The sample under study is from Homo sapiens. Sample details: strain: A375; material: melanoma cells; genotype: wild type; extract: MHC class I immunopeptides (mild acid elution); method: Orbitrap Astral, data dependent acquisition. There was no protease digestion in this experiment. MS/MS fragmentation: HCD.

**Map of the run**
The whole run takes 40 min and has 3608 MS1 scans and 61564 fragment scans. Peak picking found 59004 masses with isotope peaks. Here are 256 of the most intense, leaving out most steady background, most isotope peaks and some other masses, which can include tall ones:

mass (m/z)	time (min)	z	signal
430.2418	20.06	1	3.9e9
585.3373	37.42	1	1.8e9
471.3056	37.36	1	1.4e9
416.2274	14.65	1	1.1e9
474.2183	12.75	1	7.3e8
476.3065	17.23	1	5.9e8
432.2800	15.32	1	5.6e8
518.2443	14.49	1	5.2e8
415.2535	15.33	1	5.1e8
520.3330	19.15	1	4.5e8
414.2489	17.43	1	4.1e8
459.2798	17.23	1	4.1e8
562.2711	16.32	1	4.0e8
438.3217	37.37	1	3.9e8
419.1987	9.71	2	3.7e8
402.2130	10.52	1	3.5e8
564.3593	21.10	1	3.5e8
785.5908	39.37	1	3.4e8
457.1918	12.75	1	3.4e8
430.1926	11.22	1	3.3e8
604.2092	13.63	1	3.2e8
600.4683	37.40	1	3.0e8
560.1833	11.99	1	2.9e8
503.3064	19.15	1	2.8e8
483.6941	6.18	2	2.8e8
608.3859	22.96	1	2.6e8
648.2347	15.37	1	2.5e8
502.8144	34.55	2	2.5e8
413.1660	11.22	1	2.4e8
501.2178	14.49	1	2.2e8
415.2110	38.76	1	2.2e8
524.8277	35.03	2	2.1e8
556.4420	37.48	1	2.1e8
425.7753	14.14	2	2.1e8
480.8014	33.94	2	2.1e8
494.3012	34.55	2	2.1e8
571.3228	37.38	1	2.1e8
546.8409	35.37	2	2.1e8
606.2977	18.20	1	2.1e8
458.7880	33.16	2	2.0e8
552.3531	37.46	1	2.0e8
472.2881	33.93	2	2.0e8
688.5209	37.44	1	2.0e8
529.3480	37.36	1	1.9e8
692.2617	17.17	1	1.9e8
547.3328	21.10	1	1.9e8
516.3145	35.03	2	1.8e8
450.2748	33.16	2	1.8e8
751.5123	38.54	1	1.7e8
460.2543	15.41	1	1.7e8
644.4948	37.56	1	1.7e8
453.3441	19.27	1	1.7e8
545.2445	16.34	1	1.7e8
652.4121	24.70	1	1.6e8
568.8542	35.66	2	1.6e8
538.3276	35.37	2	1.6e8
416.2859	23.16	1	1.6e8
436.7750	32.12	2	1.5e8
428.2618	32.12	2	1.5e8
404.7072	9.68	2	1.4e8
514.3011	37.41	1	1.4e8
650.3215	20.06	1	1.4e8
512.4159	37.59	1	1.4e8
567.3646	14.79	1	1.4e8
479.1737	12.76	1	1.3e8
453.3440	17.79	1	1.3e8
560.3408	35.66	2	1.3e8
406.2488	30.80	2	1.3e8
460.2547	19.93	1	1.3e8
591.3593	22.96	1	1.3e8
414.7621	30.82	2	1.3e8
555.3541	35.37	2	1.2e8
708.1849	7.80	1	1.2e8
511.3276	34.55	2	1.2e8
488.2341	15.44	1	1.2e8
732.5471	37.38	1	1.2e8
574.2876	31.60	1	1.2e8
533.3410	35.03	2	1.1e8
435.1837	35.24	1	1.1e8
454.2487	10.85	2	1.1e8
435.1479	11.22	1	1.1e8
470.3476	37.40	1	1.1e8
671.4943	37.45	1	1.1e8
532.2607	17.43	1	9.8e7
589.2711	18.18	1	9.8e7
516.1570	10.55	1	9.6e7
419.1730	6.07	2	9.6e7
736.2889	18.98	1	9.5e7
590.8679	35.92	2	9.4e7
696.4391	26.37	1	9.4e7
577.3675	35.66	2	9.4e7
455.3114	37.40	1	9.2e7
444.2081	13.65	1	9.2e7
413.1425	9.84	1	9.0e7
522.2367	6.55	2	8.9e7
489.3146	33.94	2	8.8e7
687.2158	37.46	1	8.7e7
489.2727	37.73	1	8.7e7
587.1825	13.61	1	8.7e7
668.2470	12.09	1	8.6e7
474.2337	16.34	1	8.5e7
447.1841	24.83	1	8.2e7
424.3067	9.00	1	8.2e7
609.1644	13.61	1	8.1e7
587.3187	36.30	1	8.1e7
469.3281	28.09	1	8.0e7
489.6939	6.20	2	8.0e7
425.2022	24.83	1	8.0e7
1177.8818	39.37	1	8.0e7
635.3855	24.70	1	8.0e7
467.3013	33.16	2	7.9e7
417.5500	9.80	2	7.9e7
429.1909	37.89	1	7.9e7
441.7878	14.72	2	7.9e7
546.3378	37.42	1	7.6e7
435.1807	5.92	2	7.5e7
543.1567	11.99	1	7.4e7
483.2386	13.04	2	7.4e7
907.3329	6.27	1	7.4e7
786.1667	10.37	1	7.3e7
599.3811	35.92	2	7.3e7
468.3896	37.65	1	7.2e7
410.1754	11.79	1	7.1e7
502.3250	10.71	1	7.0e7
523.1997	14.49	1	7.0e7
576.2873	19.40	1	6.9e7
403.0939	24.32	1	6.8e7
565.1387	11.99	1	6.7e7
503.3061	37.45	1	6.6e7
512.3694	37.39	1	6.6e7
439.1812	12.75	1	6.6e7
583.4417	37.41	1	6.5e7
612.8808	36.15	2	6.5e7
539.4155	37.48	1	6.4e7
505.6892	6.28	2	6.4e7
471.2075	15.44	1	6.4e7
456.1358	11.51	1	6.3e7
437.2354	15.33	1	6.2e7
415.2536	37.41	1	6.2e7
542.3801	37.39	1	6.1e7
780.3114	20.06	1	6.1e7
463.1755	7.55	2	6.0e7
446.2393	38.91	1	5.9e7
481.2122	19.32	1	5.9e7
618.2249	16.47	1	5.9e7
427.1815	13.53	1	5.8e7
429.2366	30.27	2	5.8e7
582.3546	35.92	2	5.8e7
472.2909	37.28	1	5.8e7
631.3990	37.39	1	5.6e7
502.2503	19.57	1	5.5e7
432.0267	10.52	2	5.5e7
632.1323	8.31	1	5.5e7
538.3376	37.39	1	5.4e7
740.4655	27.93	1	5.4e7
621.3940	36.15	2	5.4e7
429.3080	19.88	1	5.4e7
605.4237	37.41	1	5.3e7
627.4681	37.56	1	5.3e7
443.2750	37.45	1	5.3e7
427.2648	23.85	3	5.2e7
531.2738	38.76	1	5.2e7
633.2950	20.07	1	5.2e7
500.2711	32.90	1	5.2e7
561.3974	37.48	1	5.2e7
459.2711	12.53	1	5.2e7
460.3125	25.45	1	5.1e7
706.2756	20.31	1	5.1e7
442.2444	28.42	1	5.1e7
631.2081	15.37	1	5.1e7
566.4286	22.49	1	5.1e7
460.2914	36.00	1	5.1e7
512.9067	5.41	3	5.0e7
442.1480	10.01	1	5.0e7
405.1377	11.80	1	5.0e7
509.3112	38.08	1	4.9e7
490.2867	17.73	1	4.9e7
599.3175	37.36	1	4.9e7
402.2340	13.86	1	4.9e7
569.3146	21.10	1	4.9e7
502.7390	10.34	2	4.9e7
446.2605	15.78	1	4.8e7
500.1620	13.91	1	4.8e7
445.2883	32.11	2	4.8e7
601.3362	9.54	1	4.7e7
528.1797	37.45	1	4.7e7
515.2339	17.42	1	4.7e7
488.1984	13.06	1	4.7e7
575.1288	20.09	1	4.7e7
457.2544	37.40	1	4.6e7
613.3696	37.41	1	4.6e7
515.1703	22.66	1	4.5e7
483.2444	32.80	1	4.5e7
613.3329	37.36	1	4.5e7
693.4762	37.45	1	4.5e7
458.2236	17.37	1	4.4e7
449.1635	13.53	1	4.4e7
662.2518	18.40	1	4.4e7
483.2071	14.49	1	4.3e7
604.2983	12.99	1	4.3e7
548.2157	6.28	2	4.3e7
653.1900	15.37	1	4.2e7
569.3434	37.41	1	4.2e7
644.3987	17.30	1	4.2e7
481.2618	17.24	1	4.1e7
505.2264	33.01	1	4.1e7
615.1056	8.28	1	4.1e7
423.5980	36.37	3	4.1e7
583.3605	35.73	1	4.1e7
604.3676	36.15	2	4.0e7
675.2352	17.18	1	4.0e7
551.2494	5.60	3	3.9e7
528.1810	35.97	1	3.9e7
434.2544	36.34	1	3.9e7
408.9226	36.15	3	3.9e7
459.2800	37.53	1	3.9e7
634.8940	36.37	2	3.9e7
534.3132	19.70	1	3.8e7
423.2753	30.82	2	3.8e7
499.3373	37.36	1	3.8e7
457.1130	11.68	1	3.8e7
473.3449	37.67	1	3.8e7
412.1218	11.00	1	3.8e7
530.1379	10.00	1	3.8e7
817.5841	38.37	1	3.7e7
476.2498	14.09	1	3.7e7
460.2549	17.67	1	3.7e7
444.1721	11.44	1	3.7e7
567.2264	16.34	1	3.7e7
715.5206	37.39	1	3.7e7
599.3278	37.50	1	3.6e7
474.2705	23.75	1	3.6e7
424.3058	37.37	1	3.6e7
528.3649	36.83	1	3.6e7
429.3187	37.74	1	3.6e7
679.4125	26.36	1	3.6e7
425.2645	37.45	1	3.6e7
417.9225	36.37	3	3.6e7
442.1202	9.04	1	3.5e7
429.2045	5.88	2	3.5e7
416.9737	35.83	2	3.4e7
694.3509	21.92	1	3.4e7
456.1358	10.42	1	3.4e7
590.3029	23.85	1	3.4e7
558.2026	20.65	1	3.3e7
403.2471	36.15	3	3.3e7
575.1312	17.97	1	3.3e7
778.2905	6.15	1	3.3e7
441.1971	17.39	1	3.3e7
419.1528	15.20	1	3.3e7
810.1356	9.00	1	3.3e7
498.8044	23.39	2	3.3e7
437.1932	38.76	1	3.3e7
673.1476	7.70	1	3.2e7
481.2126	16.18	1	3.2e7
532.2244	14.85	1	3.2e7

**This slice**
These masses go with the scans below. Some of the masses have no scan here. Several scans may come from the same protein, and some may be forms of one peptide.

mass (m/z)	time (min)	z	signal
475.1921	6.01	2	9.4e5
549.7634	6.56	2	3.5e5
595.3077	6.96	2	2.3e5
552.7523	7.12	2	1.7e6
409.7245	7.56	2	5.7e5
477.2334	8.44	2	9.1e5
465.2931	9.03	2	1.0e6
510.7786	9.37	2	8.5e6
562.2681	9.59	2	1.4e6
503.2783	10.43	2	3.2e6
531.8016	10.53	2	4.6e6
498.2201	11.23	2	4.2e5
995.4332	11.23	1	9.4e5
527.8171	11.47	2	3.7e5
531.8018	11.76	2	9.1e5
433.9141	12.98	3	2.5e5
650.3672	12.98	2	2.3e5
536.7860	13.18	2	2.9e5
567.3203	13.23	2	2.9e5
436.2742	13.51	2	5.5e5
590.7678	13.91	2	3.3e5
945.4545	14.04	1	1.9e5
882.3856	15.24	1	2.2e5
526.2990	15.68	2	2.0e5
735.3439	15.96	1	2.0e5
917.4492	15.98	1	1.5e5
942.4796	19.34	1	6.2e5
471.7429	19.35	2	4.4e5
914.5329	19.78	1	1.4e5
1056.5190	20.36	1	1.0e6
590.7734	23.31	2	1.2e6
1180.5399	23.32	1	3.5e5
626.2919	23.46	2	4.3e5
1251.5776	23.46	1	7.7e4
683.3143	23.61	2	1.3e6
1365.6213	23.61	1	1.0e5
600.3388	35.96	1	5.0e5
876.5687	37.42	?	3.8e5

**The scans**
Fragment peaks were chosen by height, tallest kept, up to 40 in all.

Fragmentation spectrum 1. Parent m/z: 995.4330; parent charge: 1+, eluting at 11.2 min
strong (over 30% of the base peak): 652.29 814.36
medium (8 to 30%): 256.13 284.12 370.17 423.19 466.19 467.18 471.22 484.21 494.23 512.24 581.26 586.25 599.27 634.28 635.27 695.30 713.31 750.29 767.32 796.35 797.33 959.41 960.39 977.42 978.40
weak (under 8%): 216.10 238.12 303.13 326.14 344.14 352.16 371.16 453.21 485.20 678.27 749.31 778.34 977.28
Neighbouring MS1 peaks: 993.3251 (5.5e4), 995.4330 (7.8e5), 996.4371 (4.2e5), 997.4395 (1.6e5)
Peaks accounted for:
internal-NT	216.10
internal-PAS-H2O	238.12
internal-PAS	256.13
internal-DPA	284.12
internal-SNT	303.13
b3	344.14
internal-PASN	370.17
internal-DPAS	371.16
b4-H2O	423.19
y4-H2O	466.19
internal-PASNT	471.22
y4	484.21
b5-H2O	494.23
b5	512.24
b6-H2O	581.26
b6	599.27
y6-H2O	634.28
y6-NH3	635.27
y6	652.29
b7-H2O	695.30
b7	713.31
y7-H2O	749.31
y7-NH3	750.29
y7	767.32
b8-H2O	796.35
b8-NH3	797.33
b8	814.36
precursor-H2O	977.42
precursor-NH3	978.40
Rank 1: EVDPASNTY [99%]

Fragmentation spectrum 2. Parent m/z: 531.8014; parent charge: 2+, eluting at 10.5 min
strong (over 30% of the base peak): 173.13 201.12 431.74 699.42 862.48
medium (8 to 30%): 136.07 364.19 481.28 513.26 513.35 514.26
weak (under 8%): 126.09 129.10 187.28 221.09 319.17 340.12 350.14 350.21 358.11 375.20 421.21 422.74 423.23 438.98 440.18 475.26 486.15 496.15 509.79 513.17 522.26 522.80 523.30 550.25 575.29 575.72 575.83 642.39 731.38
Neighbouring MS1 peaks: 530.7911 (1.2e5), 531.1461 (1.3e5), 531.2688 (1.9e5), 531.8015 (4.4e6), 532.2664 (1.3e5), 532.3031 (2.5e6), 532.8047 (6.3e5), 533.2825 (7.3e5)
Peaks accounted for:
imm Y	136.07
a2	173.13
b2	201.12
internal-YG	221.09
internal-YGE	350.14
y6^2	350.21
b3	364.19
b4	421.21
y7-H2O^2	422.74
y7-NH3^2	423.23
y7^2	431.74
y8^2	481.28
y4	513.35
a5	522.26
precursor-H2O^2	522.80
precursor-H2O^2 iso1	523.30
b5	550.25
y5	642.39
y6	699.42
y7	862.48
Rank 1: TVYGEPRKL [99%]

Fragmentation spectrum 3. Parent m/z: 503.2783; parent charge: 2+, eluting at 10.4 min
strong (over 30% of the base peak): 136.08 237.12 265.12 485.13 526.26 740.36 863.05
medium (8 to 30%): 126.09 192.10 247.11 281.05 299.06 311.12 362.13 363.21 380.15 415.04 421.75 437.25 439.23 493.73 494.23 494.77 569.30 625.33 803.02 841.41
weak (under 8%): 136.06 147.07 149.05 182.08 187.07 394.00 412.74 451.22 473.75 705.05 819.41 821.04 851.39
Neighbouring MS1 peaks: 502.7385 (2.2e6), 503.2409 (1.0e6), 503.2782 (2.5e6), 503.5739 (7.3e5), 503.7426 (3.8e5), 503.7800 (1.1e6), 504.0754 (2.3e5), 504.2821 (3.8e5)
Peaks accounted for:
imm Y	136.08
y1	182.08
b6^2	363.21
b7^2	412.74
y3	437.25
precursor-NH3^2	494.77
b5	569.30
Rank 1: RISPDRVY [80%]
Likely co-fragmented peptide: YTDVSTRY (2+), giving b2 265.12, b3 380.15, y3 439.23, y4 526.26, y5 625.33, y6 740.36, y7 841.41

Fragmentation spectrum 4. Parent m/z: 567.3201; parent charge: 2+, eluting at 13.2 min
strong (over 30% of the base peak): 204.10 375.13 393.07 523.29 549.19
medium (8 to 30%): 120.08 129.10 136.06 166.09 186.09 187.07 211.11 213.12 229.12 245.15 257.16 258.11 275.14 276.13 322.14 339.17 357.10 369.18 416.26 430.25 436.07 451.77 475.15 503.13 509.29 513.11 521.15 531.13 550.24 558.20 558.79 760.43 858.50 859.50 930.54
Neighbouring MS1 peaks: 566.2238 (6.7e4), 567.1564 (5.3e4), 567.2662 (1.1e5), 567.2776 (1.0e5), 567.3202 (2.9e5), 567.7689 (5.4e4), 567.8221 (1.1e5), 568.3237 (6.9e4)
Peaks accounted for:
imm F	120.08
y2-H2O	186.09
y2-NH3	187.07
y2	204.10
y3-NH3	258.11
y3	275.14
b2	276.13
b8^2	430.25
b7	760.43
y9	858.50
b8	859.50
b9	930.54
Rank 1: FQKVVTGVANA [90%]

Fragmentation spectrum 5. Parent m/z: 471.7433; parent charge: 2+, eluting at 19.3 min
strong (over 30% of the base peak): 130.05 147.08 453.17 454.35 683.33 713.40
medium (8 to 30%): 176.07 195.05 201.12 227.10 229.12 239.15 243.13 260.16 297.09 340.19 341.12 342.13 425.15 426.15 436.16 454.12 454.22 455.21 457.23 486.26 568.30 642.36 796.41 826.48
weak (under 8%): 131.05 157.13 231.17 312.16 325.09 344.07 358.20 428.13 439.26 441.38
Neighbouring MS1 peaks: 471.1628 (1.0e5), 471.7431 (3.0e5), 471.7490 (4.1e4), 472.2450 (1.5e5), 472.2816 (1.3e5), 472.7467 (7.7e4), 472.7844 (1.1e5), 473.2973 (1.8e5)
Peaks accounted for:
y1-NH3	130.05
y1	147.08
a2	201.12
b2	229.12
y2-NH3	243.13
y2	260.16
internal-PEI	340.19
internal-EIDP	455.21
b4	457.23
y4	486.26
b6	683.33
b7	796.41
Rank 1: VEIDPEIQ [90%]; VELDPEIQ [5%]
Mass alone cannot separate the I and L versions.

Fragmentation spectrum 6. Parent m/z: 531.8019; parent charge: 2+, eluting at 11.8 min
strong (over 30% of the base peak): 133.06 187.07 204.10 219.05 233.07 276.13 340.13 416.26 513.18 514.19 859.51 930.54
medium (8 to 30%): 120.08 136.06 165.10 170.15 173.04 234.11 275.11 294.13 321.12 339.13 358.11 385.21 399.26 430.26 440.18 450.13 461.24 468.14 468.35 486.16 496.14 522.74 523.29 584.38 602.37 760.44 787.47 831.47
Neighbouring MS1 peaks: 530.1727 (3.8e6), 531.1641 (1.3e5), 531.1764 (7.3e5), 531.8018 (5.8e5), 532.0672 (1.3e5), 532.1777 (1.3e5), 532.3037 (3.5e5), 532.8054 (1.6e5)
Relative to scan 4, the neutral mass is about 71.04 Da lighter. Recurring here: that scan's b2, b7, b8, b8^2 and b9. Shifted by that mass: scan 4's y2 to 133.06 (y1 here), y3 to 204.10 (y2 here), y9 to 787.47 (y8 here).
Peaks accounted for:
imm F	120.08
y1	133.06
y2-NH3	187.07
y2	204.10
b2	276.13
b8^2	430.26
y5	461.24
precursor-NH3^2	523.29
b5	602.37
b7	760.44
y8	787.47
b8	859.51
b9	930.54
Rank 1: FQKVVTGVAN [99%]

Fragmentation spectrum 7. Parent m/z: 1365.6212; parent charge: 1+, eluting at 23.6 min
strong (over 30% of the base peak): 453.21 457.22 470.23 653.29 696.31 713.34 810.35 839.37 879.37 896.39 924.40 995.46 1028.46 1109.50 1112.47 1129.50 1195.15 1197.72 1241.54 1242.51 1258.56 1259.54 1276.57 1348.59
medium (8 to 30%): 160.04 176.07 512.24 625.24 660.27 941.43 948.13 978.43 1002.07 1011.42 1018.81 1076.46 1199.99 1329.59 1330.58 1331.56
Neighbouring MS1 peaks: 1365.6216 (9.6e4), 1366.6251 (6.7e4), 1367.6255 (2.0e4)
Peaks accounted for:
internal-NVGW	457.22
b5	470.23
y6	653.29
b7-NH3	696.31
b7	713.34
b8-NH3	810.35
y7	839.37
y8-NH3	879.37
y8	896.39
b9-NH3	924.40
b9	941.43
y9-NH3	978.43
y9	995.46
b10-NH3	1011.42
b10	1028.46
y10	1109.50
b11-NH3	1112.47
b11	1129.50
b12-H2O	1258.56
b12-NH3	1259.54
b12	1276.57
precursor-NH3	1348.59
Rank 1: NAANVGWNNSTFA [99%]

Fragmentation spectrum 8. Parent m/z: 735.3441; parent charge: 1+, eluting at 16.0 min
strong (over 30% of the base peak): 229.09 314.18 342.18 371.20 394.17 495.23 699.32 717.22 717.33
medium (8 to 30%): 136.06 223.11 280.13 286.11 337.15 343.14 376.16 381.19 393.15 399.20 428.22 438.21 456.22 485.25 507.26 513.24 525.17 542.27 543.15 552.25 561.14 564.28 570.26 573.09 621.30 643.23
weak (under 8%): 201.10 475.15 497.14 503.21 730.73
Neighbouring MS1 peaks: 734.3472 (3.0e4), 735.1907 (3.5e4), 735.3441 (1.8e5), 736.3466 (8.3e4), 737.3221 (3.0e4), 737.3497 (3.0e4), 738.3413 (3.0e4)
Peaks accounted for:
a4	201.10
y2	223.11
b4	229.09
y3	280.13
a5	314.18
y4	337.15
b5	342.18
a6	371.20
b6-H2O	381.19
y5	394.17
b6	399.20
a7	428.22
b7-H2O	438.21
b7	456.22
a8	485.25
b8-H2O	495.23
y6	507.26
b8	513.24
a9	542.27
b9-H2O	552.25
y7	564.28
b9	570.26
y8	621.30
precursor-H2O	717.33
Rank 1: GGGGIGGGGF [99%]

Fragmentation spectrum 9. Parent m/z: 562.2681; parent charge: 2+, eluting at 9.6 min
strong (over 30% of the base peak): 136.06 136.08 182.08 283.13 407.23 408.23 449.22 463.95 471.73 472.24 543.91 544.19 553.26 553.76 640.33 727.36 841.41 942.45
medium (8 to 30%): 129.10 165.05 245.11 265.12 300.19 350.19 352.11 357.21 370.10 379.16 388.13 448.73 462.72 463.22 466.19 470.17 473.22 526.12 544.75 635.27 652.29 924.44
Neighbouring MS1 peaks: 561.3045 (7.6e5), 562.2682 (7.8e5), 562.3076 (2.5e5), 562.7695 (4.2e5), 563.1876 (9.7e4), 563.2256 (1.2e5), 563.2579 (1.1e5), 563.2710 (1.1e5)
Compared with scan 1, the neutral mass is about 128.10 Da heavier. Recurring here: scan 1's y6. Moved by the same mass: that scan's b3 to 472.24 (b4 here), b5 to 640.33 (b6 here), b6 to 727.36 (b7 here), b7 to 841.41 (b8 here), b8 to 942.45 (b9 here).
Peaks accounted for:
imm Y	136.08
y1	182.08
y2-H2O	265.12
y2	283.13
b3	357.21
y3-H2O	379.16
b9-H2O^2	462.72
b9-NH3^2	463.22
y4-H2O	466.19
b9^2	471.73
b4	472.24
precursor-H2O^2	553.26
precursor-NH3^2	553.76
y6-NH3	635.27
b6	640.33
y6	652.29
b7	727.36
b8	841.41
b9-H2O	924.44
b9	942.45
Rank 1: KEVDPASNTY [99%]

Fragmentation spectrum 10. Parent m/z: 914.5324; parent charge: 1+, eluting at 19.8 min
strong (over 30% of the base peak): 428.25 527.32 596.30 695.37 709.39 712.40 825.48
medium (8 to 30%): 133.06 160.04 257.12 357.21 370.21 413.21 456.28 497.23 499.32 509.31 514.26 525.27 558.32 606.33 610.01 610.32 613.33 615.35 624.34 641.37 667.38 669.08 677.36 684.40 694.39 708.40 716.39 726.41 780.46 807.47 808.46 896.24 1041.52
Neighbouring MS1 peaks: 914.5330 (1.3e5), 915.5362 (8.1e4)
Peaks accounted for:
internal-ANA	257.12
b4	357.21
y4-H2O	370.21
b5	456.28
a6	499.32
b6-H2O	509.31
b6	527.32
y6	558.32
y7	615.35
b7-NH3	624.34
b7	641.37
a8	684.40
b8-H2O	694.39
b8-NH3	695.37
b8	712.40
y8	716.39
b9-H2O	807.47
b9-NH3	808.46
b9	825.48
Rank 1: VVTGVANALA [99%]

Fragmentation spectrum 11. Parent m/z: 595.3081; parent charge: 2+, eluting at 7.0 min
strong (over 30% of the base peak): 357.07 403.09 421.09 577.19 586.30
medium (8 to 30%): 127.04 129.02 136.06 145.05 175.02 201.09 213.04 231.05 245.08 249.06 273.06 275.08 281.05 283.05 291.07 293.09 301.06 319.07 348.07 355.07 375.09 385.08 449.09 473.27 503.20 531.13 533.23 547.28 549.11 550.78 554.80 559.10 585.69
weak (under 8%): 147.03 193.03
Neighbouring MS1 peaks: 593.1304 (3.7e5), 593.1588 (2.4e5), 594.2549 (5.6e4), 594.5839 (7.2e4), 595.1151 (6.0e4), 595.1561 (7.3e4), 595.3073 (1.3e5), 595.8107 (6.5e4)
Peaks accounted for:
y2-H2O	201.09
b2	245.08
y9^2	473.27
b10^2	550.78
precursor-H2O^2	586.30
Rank 1: EDIAQKSKAEA [60%]

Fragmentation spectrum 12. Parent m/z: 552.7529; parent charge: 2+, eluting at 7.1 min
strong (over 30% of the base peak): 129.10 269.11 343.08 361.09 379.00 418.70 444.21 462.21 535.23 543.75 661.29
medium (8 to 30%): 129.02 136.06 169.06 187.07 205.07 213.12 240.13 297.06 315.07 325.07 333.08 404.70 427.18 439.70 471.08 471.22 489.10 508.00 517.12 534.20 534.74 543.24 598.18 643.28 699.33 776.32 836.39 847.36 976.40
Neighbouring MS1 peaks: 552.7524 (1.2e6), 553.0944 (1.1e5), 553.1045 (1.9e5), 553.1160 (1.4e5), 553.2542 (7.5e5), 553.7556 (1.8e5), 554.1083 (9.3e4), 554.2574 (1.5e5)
Peaks accounted for:
internal-AD	187.07
b2-H2O	240.13
y2	269.11
b8^2	418.70
b4-NH3	427.18
b4	444.21
b9^2	462.21
precursor-H2O^2	543.75
y6-H2O	643.28
y6	661.29
b7	699.33
y7	776.32
b8	836.39
y8	847.36
y9	976.40
Rank 1: KEADPTGHSY [99%]

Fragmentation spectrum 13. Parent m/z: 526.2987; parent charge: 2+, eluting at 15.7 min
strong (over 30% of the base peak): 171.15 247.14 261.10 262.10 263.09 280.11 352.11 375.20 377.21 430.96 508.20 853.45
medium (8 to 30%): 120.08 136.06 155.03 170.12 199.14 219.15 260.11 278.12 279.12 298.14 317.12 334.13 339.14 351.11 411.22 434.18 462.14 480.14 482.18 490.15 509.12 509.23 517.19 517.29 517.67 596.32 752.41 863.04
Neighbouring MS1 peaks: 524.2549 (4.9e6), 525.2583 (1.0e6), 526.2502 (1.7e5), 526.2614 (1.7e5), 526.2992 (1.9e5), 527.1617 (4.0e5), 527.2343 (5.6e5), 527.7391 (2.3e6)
Peaks accounted for:
a2	171.15
b2	199.14
precursor-H2O^2	517.29
y6	596.32
y8	752.41
y9	853.45
Rank 1: VVTGVANALAH [65%]

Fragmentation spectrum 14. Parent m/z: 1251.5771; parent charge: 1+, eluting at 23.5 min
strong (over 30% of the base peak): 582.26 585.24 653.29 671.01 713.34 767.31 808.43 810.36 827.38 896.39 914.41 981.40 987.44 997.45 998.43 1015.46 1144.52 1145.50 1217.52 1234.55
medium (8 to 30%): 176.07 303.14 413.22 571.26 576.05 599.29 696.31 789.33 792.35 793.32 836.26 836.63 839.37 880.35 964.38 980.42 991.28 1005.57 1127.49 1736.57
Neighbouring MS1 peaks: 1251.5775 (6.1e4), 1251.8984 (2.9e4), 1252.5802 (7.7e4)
Relative to scan 7, this peptide measures about 114.04 Da lighter. The peaks in common include that scan's y6, y7 and y8. Shifted by that mass: that scan's b7 to 599.29 (b6 here), b9 to 827.38 (b8 here), b10 to 914.41 (b9 here), b11 to 1015.46 (b10 here).
Peaks accounted for:
b5	413.22
b6-NH3	582.26
b6	599.29
y6	653.29
b7-NH3	696.31
b7	713.34
b8-NH3	810.36
b8	827.38
y7	839.37
y8	896.39
b9	914.41
b10-H2O	997.45
b10-NH3	998.43
b10	1015.46
b11-H2O	1144.52
b11-NH3	1145.50
precursor-NH3	1234.55
Rank 1: AANVGWNNSTFA [99%]

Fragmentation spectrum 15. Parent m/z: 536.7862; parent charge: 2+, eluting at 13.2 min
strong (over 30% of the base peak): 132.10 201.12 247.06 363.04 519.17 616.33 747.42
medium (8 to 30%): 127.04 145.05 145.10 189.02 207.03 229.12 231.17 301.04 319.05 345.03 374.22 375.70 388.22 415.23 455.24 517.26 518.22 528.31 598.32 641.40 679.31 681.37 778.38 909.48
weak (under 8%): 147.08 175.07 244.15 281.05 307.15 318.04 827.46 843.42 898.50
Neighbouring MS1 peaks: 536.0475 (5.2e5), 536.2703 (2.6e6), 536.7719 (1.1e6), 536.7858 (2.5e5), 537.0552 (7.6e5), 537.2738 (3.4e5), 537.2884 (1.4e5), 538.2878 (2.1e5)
Peaks accounted for:
a2	147.08
b2	175.07
y4	415.23
y5	528.31
y6	641.40
y8	827.46
y9	898.50
Rank 1: SSADAILGNPK [90%]

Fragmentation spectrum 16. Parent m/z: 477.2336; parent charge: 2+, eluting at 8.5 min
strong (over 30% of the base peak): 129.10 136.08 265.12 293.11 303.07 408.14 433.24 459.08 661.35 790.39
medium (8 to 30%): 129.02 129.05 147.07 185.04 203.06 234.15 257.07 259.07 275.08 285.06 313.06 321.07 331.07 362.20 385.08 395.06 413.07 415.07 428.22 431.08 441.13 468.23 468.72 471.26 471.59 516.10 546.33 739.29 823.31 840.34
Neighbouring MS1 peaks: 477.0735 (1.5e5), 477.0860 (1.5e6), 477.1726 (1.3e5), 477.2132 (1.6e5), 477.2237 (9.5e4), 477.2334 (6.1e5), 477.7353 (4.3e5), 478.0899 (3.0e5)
Peaks accounted for:
imm Y	136.08
y2	234.15
a2	265.12
b2	293.11
y3	362.20
b3	408.14
internal-DIAQ	428.22
y4	433.24
precursor-H2O^2	468.23
precursor-NH3^2	468.72
y5	546.33
y6	661.35
y7	790.39
Rank 1: YEDIAQKS [99%]

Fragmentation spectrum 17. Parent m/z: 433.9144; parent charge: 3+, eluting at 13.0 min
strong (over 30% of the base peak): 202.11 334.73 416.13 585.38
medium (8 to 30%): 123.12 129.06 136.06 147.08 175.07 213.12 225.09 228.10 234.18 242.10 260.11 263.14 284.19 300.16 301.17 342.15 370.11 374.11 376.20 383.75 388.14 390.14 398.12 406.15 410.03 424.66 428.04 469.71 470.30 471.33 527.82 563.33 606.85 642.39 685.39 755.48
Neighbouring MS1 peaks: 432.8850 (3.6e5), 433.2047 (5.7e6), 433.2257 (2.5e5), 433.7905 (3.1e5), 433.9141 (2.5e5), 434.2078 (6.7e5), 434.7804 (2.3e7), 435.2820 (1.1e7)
Against scan 15, the neutral mass is about 227.16 Da heavier. Shared peaks include that scan's b2. Shifted by that mass: scan 15's y4 to 642.39 (y6 here), y5 to 755.48 (y7 here).
Peaks accounted for:
a2	147.08
b2	175.07
b3-H2O	228.10
internal-DAI	300.16
y9^2	470.30
y4	471.33
y10^2	527.82
y11^2	563.33
y5	585.38
y12^2	606.85
y6	642.39
y7	755.48
Rank 1: SSADAILGNPKVK [99%]

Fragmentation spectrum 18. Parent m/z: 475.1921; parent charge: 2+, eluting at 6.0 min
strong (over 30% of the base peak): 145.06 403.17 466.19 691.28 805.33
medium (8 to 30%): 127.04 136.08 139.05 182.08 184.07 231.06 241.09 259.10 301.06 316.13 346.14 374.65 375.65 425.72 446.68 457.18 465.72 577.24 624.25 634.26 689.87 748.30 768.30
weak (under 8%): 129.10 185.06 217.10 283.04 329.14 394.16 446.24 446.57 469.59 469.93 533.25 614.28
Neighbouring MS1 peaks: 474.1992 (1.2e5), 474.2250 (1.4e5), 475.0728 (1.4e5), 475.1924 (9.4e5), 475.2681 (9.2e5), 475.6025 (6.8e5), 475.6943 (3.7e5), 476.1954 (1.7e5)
Peaks accounted for:
imm Y	136.08
b2	145.06
y1	182.08
b3-H2O	184.07
b4-H2O	241.09
b4	259.10
b5	316.13
y8^2	346.14
y9^2	374.65
b11-H2O^2	375.65
y10-H2O^2	394.16
y10^2	403.17
y11^2	446.68
precursor-H2O^2	466.19
y6	577.24
b9	624.25
y7	634.26
y8	691.28
y9	748.30
b11	768.30
y10	805.33
Rank 1: GSGGGGGGHGSY [99%]

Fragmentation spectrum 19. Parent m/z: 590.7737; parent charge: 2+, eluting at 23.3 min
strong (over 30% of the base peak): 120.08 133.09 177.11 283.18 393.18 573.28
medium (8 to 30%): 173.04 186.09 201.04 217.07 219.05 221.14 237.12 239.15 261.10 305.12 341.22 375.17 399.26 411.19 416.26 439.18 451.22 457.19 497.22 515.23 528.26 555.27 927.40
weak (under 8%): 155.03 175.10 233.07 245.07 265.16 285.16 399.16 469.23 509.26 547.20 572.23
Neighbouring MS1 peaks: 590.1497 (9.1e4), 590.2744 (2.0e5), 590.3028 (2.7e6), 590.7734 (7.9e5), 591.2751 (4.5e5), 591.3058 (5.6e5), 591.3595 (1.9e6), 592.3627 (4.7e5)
Peaks accounted for:
imm F	120.08
b2	186.09
y2	237.12
b3	285.16
b5	528.26
b9-NH3	927.40
Rank 1: ANVGWNNSTFA [90%]

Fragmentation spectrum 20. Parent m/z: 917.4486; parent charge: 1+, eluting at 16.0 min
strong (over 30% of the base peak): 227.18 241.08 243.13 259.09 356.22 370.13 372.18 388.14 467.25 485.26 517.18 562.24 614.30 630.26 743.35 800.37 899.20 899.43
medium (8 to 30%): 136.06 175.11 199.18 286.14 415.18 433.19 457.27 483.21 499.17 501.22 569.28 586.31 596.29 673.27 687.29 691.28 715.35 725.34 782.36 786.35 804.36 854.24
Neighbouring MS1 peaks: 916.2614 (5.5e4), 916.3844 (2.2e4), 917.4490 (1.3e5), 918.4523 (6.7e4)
Peaks accounted for:
y2	175.11
a2	199.18
b2	227.18
internal-EE-H2O	241.08
internal-LE	243.13
internal-EE	259.09
y3-H2O	286.14
b3	356.22
internal-EEE-H2O	370.13
internal-LEE	372.18
internal-EEE	388.14
y4-H2O	415.18
y4	433.19
a4	457.27
b4-H2O	467.25
b4	485.26
internal-LEEE	501.22
internal-EEEE	517.18
y5	562.24
a5	586.31
b5-H2O	596.29
b5	614.30
y6-H2O	673.27
y6	691.28
a6	715.35
b6-H2O	725.34
b6	743.35
b7-H2O	782.36
y7-H2O	786.35
b7	800.37
y7	804.36
precursor-H2O	899.43
Rank 1: LLEEEEGV [99%]

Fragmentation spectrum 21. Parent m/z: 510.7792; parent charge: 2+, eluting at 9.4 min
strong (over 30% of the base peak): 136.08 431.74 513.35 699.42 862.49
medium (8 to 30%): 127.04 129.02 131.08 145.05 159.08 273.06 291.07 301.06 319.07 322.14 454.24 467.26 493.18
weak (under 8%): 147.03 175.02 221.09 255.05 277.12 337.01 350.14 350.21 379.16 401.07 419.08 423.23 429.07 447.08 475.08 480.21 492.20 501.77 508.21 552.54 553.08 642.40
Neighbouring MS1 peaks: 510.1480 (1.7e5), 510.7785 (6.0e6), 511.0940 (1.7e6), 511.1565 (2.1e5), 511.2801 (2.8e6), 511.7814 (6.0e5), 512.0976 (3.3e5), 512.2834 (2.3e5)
Peaks accounted for:
a2	131.08
imm Y	136.08
b2	159.08
internal-YG	221.09
b3	322.14
internal-YGE	350.14
y6^2	350.21
b4	379.16
y7-NH3^2	423.23
y7^2	431.74
y8^2	467.26
a5	480.21
precursor-H2O^2	501.77
b5	508.21
y4	513.35
y5	642.40
y6	699.42
y7	862.49
Rank 1: SAYGEPRKL [99%]

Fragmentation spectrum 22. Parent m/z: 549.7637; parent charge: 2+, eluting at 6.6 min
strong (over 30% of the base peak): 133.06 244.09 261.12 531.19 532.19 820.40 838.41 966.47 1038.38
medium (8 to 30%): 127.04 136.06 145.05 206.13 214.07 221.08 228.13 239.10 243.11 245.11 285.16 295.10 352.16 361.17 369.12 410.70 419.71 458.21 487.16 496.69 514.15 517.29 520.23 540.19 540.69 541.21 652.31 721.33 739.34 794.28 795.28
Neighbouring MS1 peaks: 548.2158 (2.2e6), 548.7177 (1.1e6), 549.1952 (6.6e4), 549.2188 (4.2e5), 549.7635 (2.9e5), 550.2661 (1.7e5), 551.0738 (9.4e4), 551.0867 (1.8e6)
Peaks accounted for:
y1	133.06
y2-H2O	243.11
y2-NH3	244.09
y2	261.12
b8-H2O^2	361.17
b9-H2O^2	410.70
b9^2	419.71
b7	652.31
b8-H2O	721.33
b8	739.34
b9-H2O	820.40
b9	838.41
b10	966.47
Rank 1: THSPAGTSVQN [90%]

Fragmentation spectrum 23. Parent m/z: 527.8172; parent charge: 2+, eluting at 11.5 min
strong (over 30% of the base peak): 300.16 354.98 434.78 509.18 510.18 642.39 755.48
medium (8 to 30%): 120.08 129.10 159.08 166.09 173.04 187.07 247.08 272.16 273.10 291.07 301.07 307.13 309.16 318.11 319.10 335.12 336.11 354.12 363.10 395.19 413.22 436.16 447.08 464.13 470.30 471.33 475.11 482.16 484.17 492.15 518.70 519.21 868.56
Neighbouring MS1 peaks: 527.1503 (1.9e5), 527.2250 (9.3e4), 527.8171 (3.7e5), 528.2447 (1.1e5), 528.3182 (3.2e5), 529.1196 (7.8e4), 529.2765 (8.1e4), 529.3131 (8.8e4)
Relative to scan 17, this peptide measures about 245.10 Da lighter. Recurring here: that scan's y4, y6, y7 and y9^2.
Peaks accounted for:
y1-H2O	129.10
a2	159.08
b2	187.07
a3	272.16
b3	300.16
y8^2	434.78
y9^2	470.30
y4	471.33
y6	642.39
y7	755.48
y8	868.56
Rank 1: DAILGNPKVK [99%]

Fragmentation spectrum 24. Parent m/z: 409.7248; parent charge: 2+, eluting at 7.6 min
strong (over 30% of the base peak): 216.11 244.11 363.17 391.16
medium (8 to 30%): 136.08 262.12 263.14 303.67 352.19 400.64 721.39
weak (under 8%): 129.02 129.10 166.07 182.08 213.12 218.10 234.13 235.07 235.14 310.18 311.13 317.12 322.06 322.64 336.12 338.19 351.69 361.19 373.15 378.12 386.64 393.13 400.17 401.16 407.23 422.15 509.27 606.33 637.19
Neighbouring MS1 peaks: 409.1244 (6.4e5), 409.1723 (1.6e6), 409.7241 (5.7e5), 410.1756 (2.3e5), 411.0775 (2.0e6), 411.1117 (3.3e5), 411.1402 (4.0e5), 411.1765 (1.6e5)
Peaks accounted for:
y2	213.12
y3	310.18
y4	407.23
b6	509.27
b7	606.33
y8	721.39
Rank 1: PSGLGPPPP [65%]; PLGSGPPPP [10%]; PGEKPPPP [5%]; PGAVSPPPP [5%]
Different peptides fit this precursor.

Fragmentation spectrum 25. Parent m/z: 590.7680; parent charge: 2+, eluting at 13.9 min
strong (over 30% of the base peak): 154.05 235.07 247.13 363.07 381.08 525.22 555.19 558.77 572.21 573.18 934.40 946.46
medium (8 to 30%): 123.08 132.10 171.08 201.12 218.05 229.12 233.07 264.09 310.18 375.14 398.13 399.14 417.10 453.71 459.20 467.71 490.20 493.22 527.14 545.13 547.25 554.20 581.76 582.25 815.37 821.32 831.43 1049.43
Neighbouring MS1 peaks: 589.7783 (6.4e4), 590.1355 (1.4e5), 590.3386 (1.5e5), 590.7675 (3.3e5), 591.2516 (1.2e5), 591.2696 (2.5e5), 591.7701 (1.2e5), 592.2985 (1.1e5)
Peaks accounted for:
y1	132.10
b2-CH4SO	171.08
y2-H2O	229.12
b2	235.07
y2	247.13
b8-NH3^2	459.20
b8^2	467.71
b9^2	525.22
y9^2	547.25
precursor-CH4SO^2	558.77
precursor-H2O^2	581.76
precursor-NH3^2	582.25
b7	821.32
y7	831.43
b8	934.40
y8	946.46
b9	1049.43
Rank 1: SM(ox)DNNRSLDL [55%]; SM(ox)DNSRNLDL [40%]
Different peptides fit this precursor.

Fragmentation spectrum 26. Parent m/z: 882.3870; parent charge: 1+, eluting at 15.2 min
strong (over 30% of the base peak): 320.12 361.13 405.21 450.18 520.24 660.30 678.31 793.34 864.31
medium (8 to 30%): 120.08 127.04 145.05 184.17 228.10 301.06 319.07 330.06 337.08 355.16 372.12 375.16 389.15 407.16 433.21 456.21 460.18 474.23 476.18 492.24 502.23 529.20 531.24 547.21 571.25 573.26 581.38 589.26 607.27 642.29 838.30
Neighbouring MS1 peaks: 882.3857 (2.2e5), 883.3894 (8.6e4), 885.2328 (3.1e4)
Peaks accounted for:
imm F	120.08
b3	320.12
internal-SSAD	361.13
a4	405.21
b4	433.21
y5	450.18
a5	492.24
b5-H2O	502.23
b5	520.24
b6-H2O	589.26
b6	607.27
b7-H2O	660.30
b7	678.31
b8	793.34
Rank 1: FGDLSSADA [99%]

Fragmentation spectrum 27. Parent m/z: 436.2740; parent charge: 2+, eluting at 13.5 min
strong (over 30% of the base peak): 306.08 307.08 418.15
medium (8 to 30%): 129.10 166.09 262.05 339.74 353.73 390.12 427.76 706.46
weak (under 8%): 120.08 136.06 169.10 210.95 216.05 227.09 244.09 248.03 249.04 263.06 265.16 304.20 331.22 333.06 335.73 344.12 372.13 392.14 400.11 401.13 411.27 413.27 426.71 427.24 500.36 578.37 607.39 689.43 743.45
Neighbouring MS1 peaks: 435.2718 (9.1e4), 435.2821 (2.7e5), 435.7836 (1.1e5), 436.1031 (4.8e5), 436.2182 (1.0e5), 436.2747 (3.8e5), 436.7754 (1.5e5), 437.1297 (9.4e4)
Peaks accounted for:
imm F	120.08
y1	166.09
b2-NH3	169.10
y2	265.16
b6^2	304.20
b7^2	353.73
b4	411.27
precursor-NH3^2	427.76
b6	607.39
b7-NH3	689.43
b7	706.46
y7	743.45
Rank 1: KGPKPVVF [98%]

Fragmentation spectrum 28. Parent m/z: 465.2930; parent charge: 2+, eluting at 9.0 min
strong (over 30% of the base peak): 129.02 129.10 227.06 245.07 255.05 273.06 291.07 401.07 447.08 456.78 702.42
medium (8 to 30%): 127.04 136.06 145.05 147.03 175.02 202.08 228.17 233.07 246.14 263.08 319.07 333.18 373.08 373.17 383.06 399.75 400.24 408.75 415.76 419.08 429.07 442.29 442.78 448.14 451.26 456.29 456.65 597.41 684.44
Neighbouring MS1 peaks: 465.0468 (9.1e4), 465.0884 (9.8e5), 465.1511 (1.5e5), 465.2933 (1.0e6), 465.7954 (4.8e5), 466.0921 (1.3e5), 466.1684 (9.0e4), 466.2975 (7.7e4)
Peaks accounted for:
b2	228.17
y2	246.14
y3	333.18
b7^2	399.75
y7^2	415.76
precursor-H2O^2	456.29
precursor-NH3^2	456.78
b5	597.41
b6	684.44
y6	702.42
Rank 1: VKKQISNL [99%]

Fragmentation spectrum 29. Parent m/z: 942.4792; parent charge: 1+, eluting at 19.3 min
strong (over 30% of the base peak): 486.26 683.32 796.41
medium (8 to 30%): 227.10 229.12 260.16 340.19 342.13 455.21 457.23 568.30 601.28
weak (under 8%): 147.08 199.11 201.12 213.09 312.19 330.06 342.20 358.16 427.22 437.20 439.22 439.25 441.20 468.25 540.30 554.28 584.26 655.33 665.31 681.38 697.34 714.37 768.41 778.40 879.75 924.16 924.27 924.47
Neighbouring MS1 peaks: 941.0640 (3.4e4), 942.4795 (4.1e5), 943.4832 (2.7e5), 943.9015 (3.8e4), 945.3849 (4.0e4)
Same neutral mass as scan 5, in a different charge state and at about the same time. The peaks in common include scan 5's b2, b4, b6, b7, y1, y2 and y4.
Peaks accounted for:
y1	147.08
internal-PE-CO	199.11
a2	201.12
internal-DP	213.09
internal-PE	227.10
b2	229.12
y2	260.16
internal-PEI	340.19
internal-DPE	342.13
b3	342.20
internal-EID	358.16
b4-H2O	439.22
internal-EIDP	455.21
b4	457.23
y4-H2O	468.25
y4	486.26
b5	554.28
y5-NH3	584.26
y5	601.28
a6	655.33
b6-H2O	665.31
b6	683.32
y6-NH3	697.34
y6	714.37
a7	768.41
b7-H2O	778.40
b7	796.41
precursor-H2O	924.47
Rank 1: VEIDPEIQ [95%]; VELDPEIQ [5%]
Mass alone cannot separate the I and L versions.

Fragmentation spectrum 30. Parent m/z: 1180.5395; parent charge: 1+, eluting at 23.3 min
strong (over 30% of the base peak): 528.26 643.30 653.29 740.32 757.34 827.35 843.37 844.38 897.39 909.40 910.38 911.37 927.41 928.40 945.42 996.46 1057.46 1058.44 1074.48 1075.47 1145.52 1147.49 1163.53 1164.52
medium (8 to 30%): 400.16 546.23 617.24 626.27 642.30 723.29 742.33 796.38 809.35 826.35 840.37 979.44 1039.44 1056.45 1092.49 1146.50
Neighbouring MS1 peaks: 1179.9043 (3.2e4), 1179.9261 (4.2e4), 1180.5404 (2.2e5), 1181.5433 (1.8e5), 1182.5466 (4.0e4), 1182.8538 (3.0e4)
Against scan 14, this peptide measures about 71.04 Da lighter. Recurring here: that scan's y6. Shifted by that mass: scan 14's b6 to 528.26 (b5 here), b7 to 642.30 (b6 here), b9 to 843.37 (b8 here).
Peaks accounted for:
b5	528.26
b6	642.30
y6	653.29
b8-NH3	826.35
b8	843.37
b9-NH3	927.41
b10-NH3	1074.48
y10-NH3	1092.49
precursor-NH3	1163.53
Rank 1: ANVGWNNSTFA [90%]

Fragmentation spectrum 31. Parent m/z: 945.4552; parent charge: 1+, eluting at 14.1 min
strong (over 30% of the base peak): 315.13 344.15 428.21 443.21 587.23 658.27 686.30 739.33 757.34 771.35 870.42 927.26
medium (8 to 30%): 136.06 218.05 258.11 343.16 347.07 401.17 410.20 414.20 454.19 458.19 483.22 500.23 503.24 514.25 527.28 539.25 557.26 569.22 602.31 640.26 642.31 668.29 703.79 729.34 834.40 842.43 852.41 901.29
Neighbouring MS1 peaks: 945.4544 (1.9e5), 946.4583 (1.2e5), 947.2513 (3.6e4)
Peaks accounted for:
internal-GEA	258.11
internal-GGEA	315.13
internal-EVGG	343.16
b3	344.15
internal-DEVG	401.17
y5-H2O	428.21
b4	443.21
b5	500.23
y6	503.24
b6-H2O	539.25
b6	557.26
y7	602.31
b7-H2O	668.29
b7	686.30
a8	729.34
b8-H2O	739.33
b8	757.34
a9	842.43
b9-H2O	852.41
b9	870.42
Rank 1: VDEVGGEALG [99%]

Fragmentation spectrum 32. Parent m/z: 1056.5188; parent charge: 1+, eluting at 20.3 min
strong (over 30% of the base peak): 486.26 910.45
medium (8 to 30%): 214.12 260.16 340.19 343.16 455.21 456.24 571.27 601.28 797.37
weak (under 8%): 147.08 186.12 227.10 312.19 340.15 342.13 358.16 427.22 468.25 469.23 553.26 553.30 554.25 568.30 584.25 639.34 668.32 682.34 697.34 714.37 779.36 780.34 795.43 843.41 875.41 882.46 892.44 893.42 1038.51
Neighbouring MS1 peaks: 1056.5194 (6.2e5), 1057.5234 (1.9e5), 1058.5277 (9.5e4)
Relative to scan 5, this peptide measures about 114.04 Da heavier. Recurring here: that scan's y1, y2 and y4. Moved by the same mass: scan 5's b2 to 343.16 (b3 here), b4 to 571.27 (b5 here), b6 to 797.37 (b7 here), b7 to 910.45 (b8 here).
Peaks accounted for:
y1	147.08
a2	186.12
b2	214.12
internal-PE	227.10
y2	260.16
internal-EID-H2O	340.15
internal-PEI	340.19
internal-DPE	342.13
b3	343.16
internal-EID	358.16
internal-EIDP	455.21
b4	456.24
y4-H2O	468.25
y4-NH3	469.23
y4	486.26
b5-H2O	553.26
b5-NH3	554.25
b5	571.27
y5-NH3	584.25
y5	601.28
b6	668.32
y6-NH3	697.34
y6	714.37
b7-H2O	779.36
b7-NH3	780.34
b7	797.37
y7	843.41
a8	882.46
b8-H2O	892.44
b8-NH3	893.42
b8	910.45
precursor-H2O	1038.51
Rank 1: NVEIDPEIQ [95%]; NVELDPEIQ [5%]
Mass alone cannot separate the I and L versions.

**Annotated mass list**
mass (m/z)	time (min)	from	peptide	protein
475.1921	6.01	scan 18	GSGGGGGGHGSY	KRT1 (or a close relative)
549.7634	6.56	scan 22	THSPAGTSVQN	LIPA
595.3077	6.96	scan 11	EDIAQKSKAEA (uncertain)	KRT1 (or a close relative), if the peptide is right
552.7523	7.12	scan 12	KEADPTGHSY	MAGEA1
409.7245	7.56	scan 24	PSGLGPPPP (uncertain)	-
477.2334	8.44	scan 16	YEDIAQKS	KRT1 (or a close relative)
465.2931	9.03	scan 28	VKKQISNL	KRT1 (or a close relative)
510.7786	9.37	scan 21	SAYGEPRKL	MAGEA1
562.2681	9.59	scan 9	KEVDPASNTY	MAGEA4
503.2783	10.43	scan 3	RISPDRVY (uncertain)	MIF, if the peptide is right
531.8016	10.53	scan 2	TVYGEPRKL	MAGEA4
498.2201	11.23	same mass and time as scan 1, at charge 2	EVDPASNTY	MAGEA4
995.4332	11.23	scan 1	EVDPASNTY	MAGEA4
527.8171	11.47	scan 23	DAILGNPKVK	Hemoglobin fetal subunit beta (P02081) of Bos taurus (or a close relative), a contaminant
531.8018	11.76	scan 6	FQKVVTGVAN	Hemoglobin fetal subunit beta (P02081) of Bos taurus (or a close relative), a contaminant
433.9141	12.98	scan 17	SSADAILGNPKVK	Hemoglobin fetal subunit beta (P02081) of Bos taurus (or a close relative), a contaminant
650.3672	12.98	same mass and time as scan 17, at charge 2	SSADAILGNPKVK	Hemoglobin fetal subunit beta (P02081) of Bos taurus (or a close relative), a contaminant
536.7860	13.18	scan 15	SSADAILGNPK	Hemoglobin fetal subunit beta (P02081) of Bos taurus (or a close relative), a contaminant
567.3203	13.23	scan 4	FQKVVTGVANA	Hemoglobin fetal subunit beta (P02081) of Bos taurus (or a close relative), a contaminant
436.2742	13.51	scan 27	KGPKPVVF	LIPA
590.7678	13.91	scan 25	SM(ox)DNNRSLDL (uncertain)	KRT1 (or a close relative), if the peptide is right
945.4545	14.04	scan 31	VDEVGGEALG	Hemoglobin fetal subunit beta (P02081) of Bos taurus (or a close relative), a contaminant
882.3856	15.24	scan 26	FGDLSSADA	Hemoglobin fetal subunit beta (P02081) of Bos taurus (or a close relative), a contaminant
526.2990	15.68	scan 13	VVTGVANALAH (uncertain)	Hemoglobin fetal subunit beta (P02081) of Bos taurus (or a close relative), a contaminant, if the peptide is right
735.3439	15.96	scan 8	GGGGIGGGGF	KRT1 (or a close relative)
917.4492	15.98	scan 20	LLEEEEGV	MAGEA4
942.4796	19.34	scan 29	VEIDPEIQ	KRT1 (or a close relative)
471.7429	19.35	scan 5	VEIDPEIQ	KRT1 (or a close relative)
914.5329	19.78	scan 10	VVTGVANALA	Hemoglobin fetal subunit beta (P02081) of Bos taurus (or a close relative), a contaminant
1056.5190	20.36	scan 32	NVEIDPEIQ	KRT1 (or a close relative)
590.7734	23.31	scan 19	ANVGWNNSTFA	MIF
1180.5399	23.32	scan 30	ANVGWNNSTFA	MIF
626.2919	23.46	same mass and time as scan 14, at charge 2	AANVGWNNSTFA	MIF
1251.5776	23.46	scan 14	AANVGWNNSTFA	MIF
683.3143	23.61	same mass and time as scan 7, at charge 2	NAANVGWNNSTFA	MIF
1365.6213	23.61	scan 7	NAANVGWNNSTFA	MIF
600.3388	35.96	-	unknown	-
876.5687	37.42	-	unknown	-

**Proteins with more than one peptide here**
- Scans 1, 2, 9 and 20: 4 peptides of Melanoma-associated antigen 4 (MAGEA4, P43358). These scans cover residues 168-177, 238-246 and 310-317 of its 317 residues.
- Scans 4, 6, 10, 15, 17, 23, 26 and 31: 8 peptides of Hemoglobin fetal subunit beta (P02081, Bos taurus), a common contaminant. These scans cover residues 19-28, 44-60 and 129-141 of its 145 residues. Scan 13 may belong here too.
- Scans 5, 8, 16, 18, 28, 29 and 32: 6 peptides of Keratin, type II cytoskeletal 1 (KRT1, P04264). These scans cover residues 110-119, 166-174, 358-365, 415-422 and 567-578 of its 644 residues. 2 of the peptides could also come from a close relative. Scans 11 and 25 may belong here too.
- Scans 7, 14, 19 and 30: 3 peptides of Macrophage migration inhibitory factor (MIF, P14174). These scans cover residues 103-115 of its 115 residues. Scan 3 may belong here too.
- Scans 12 and 21: 2 peptides of Melanoma-associated antigen 1 (MAGEA1, P43355). These scans cover residues 160-169 and 230-238 of its 309 residues.
- Scans 22 and 27: 2 peptides of Lysosomal acid lipase/cholesteryl ester hydrolase (LIPA, P38571). These scans cover residues 76-83 and 282-292 of its 399 residues.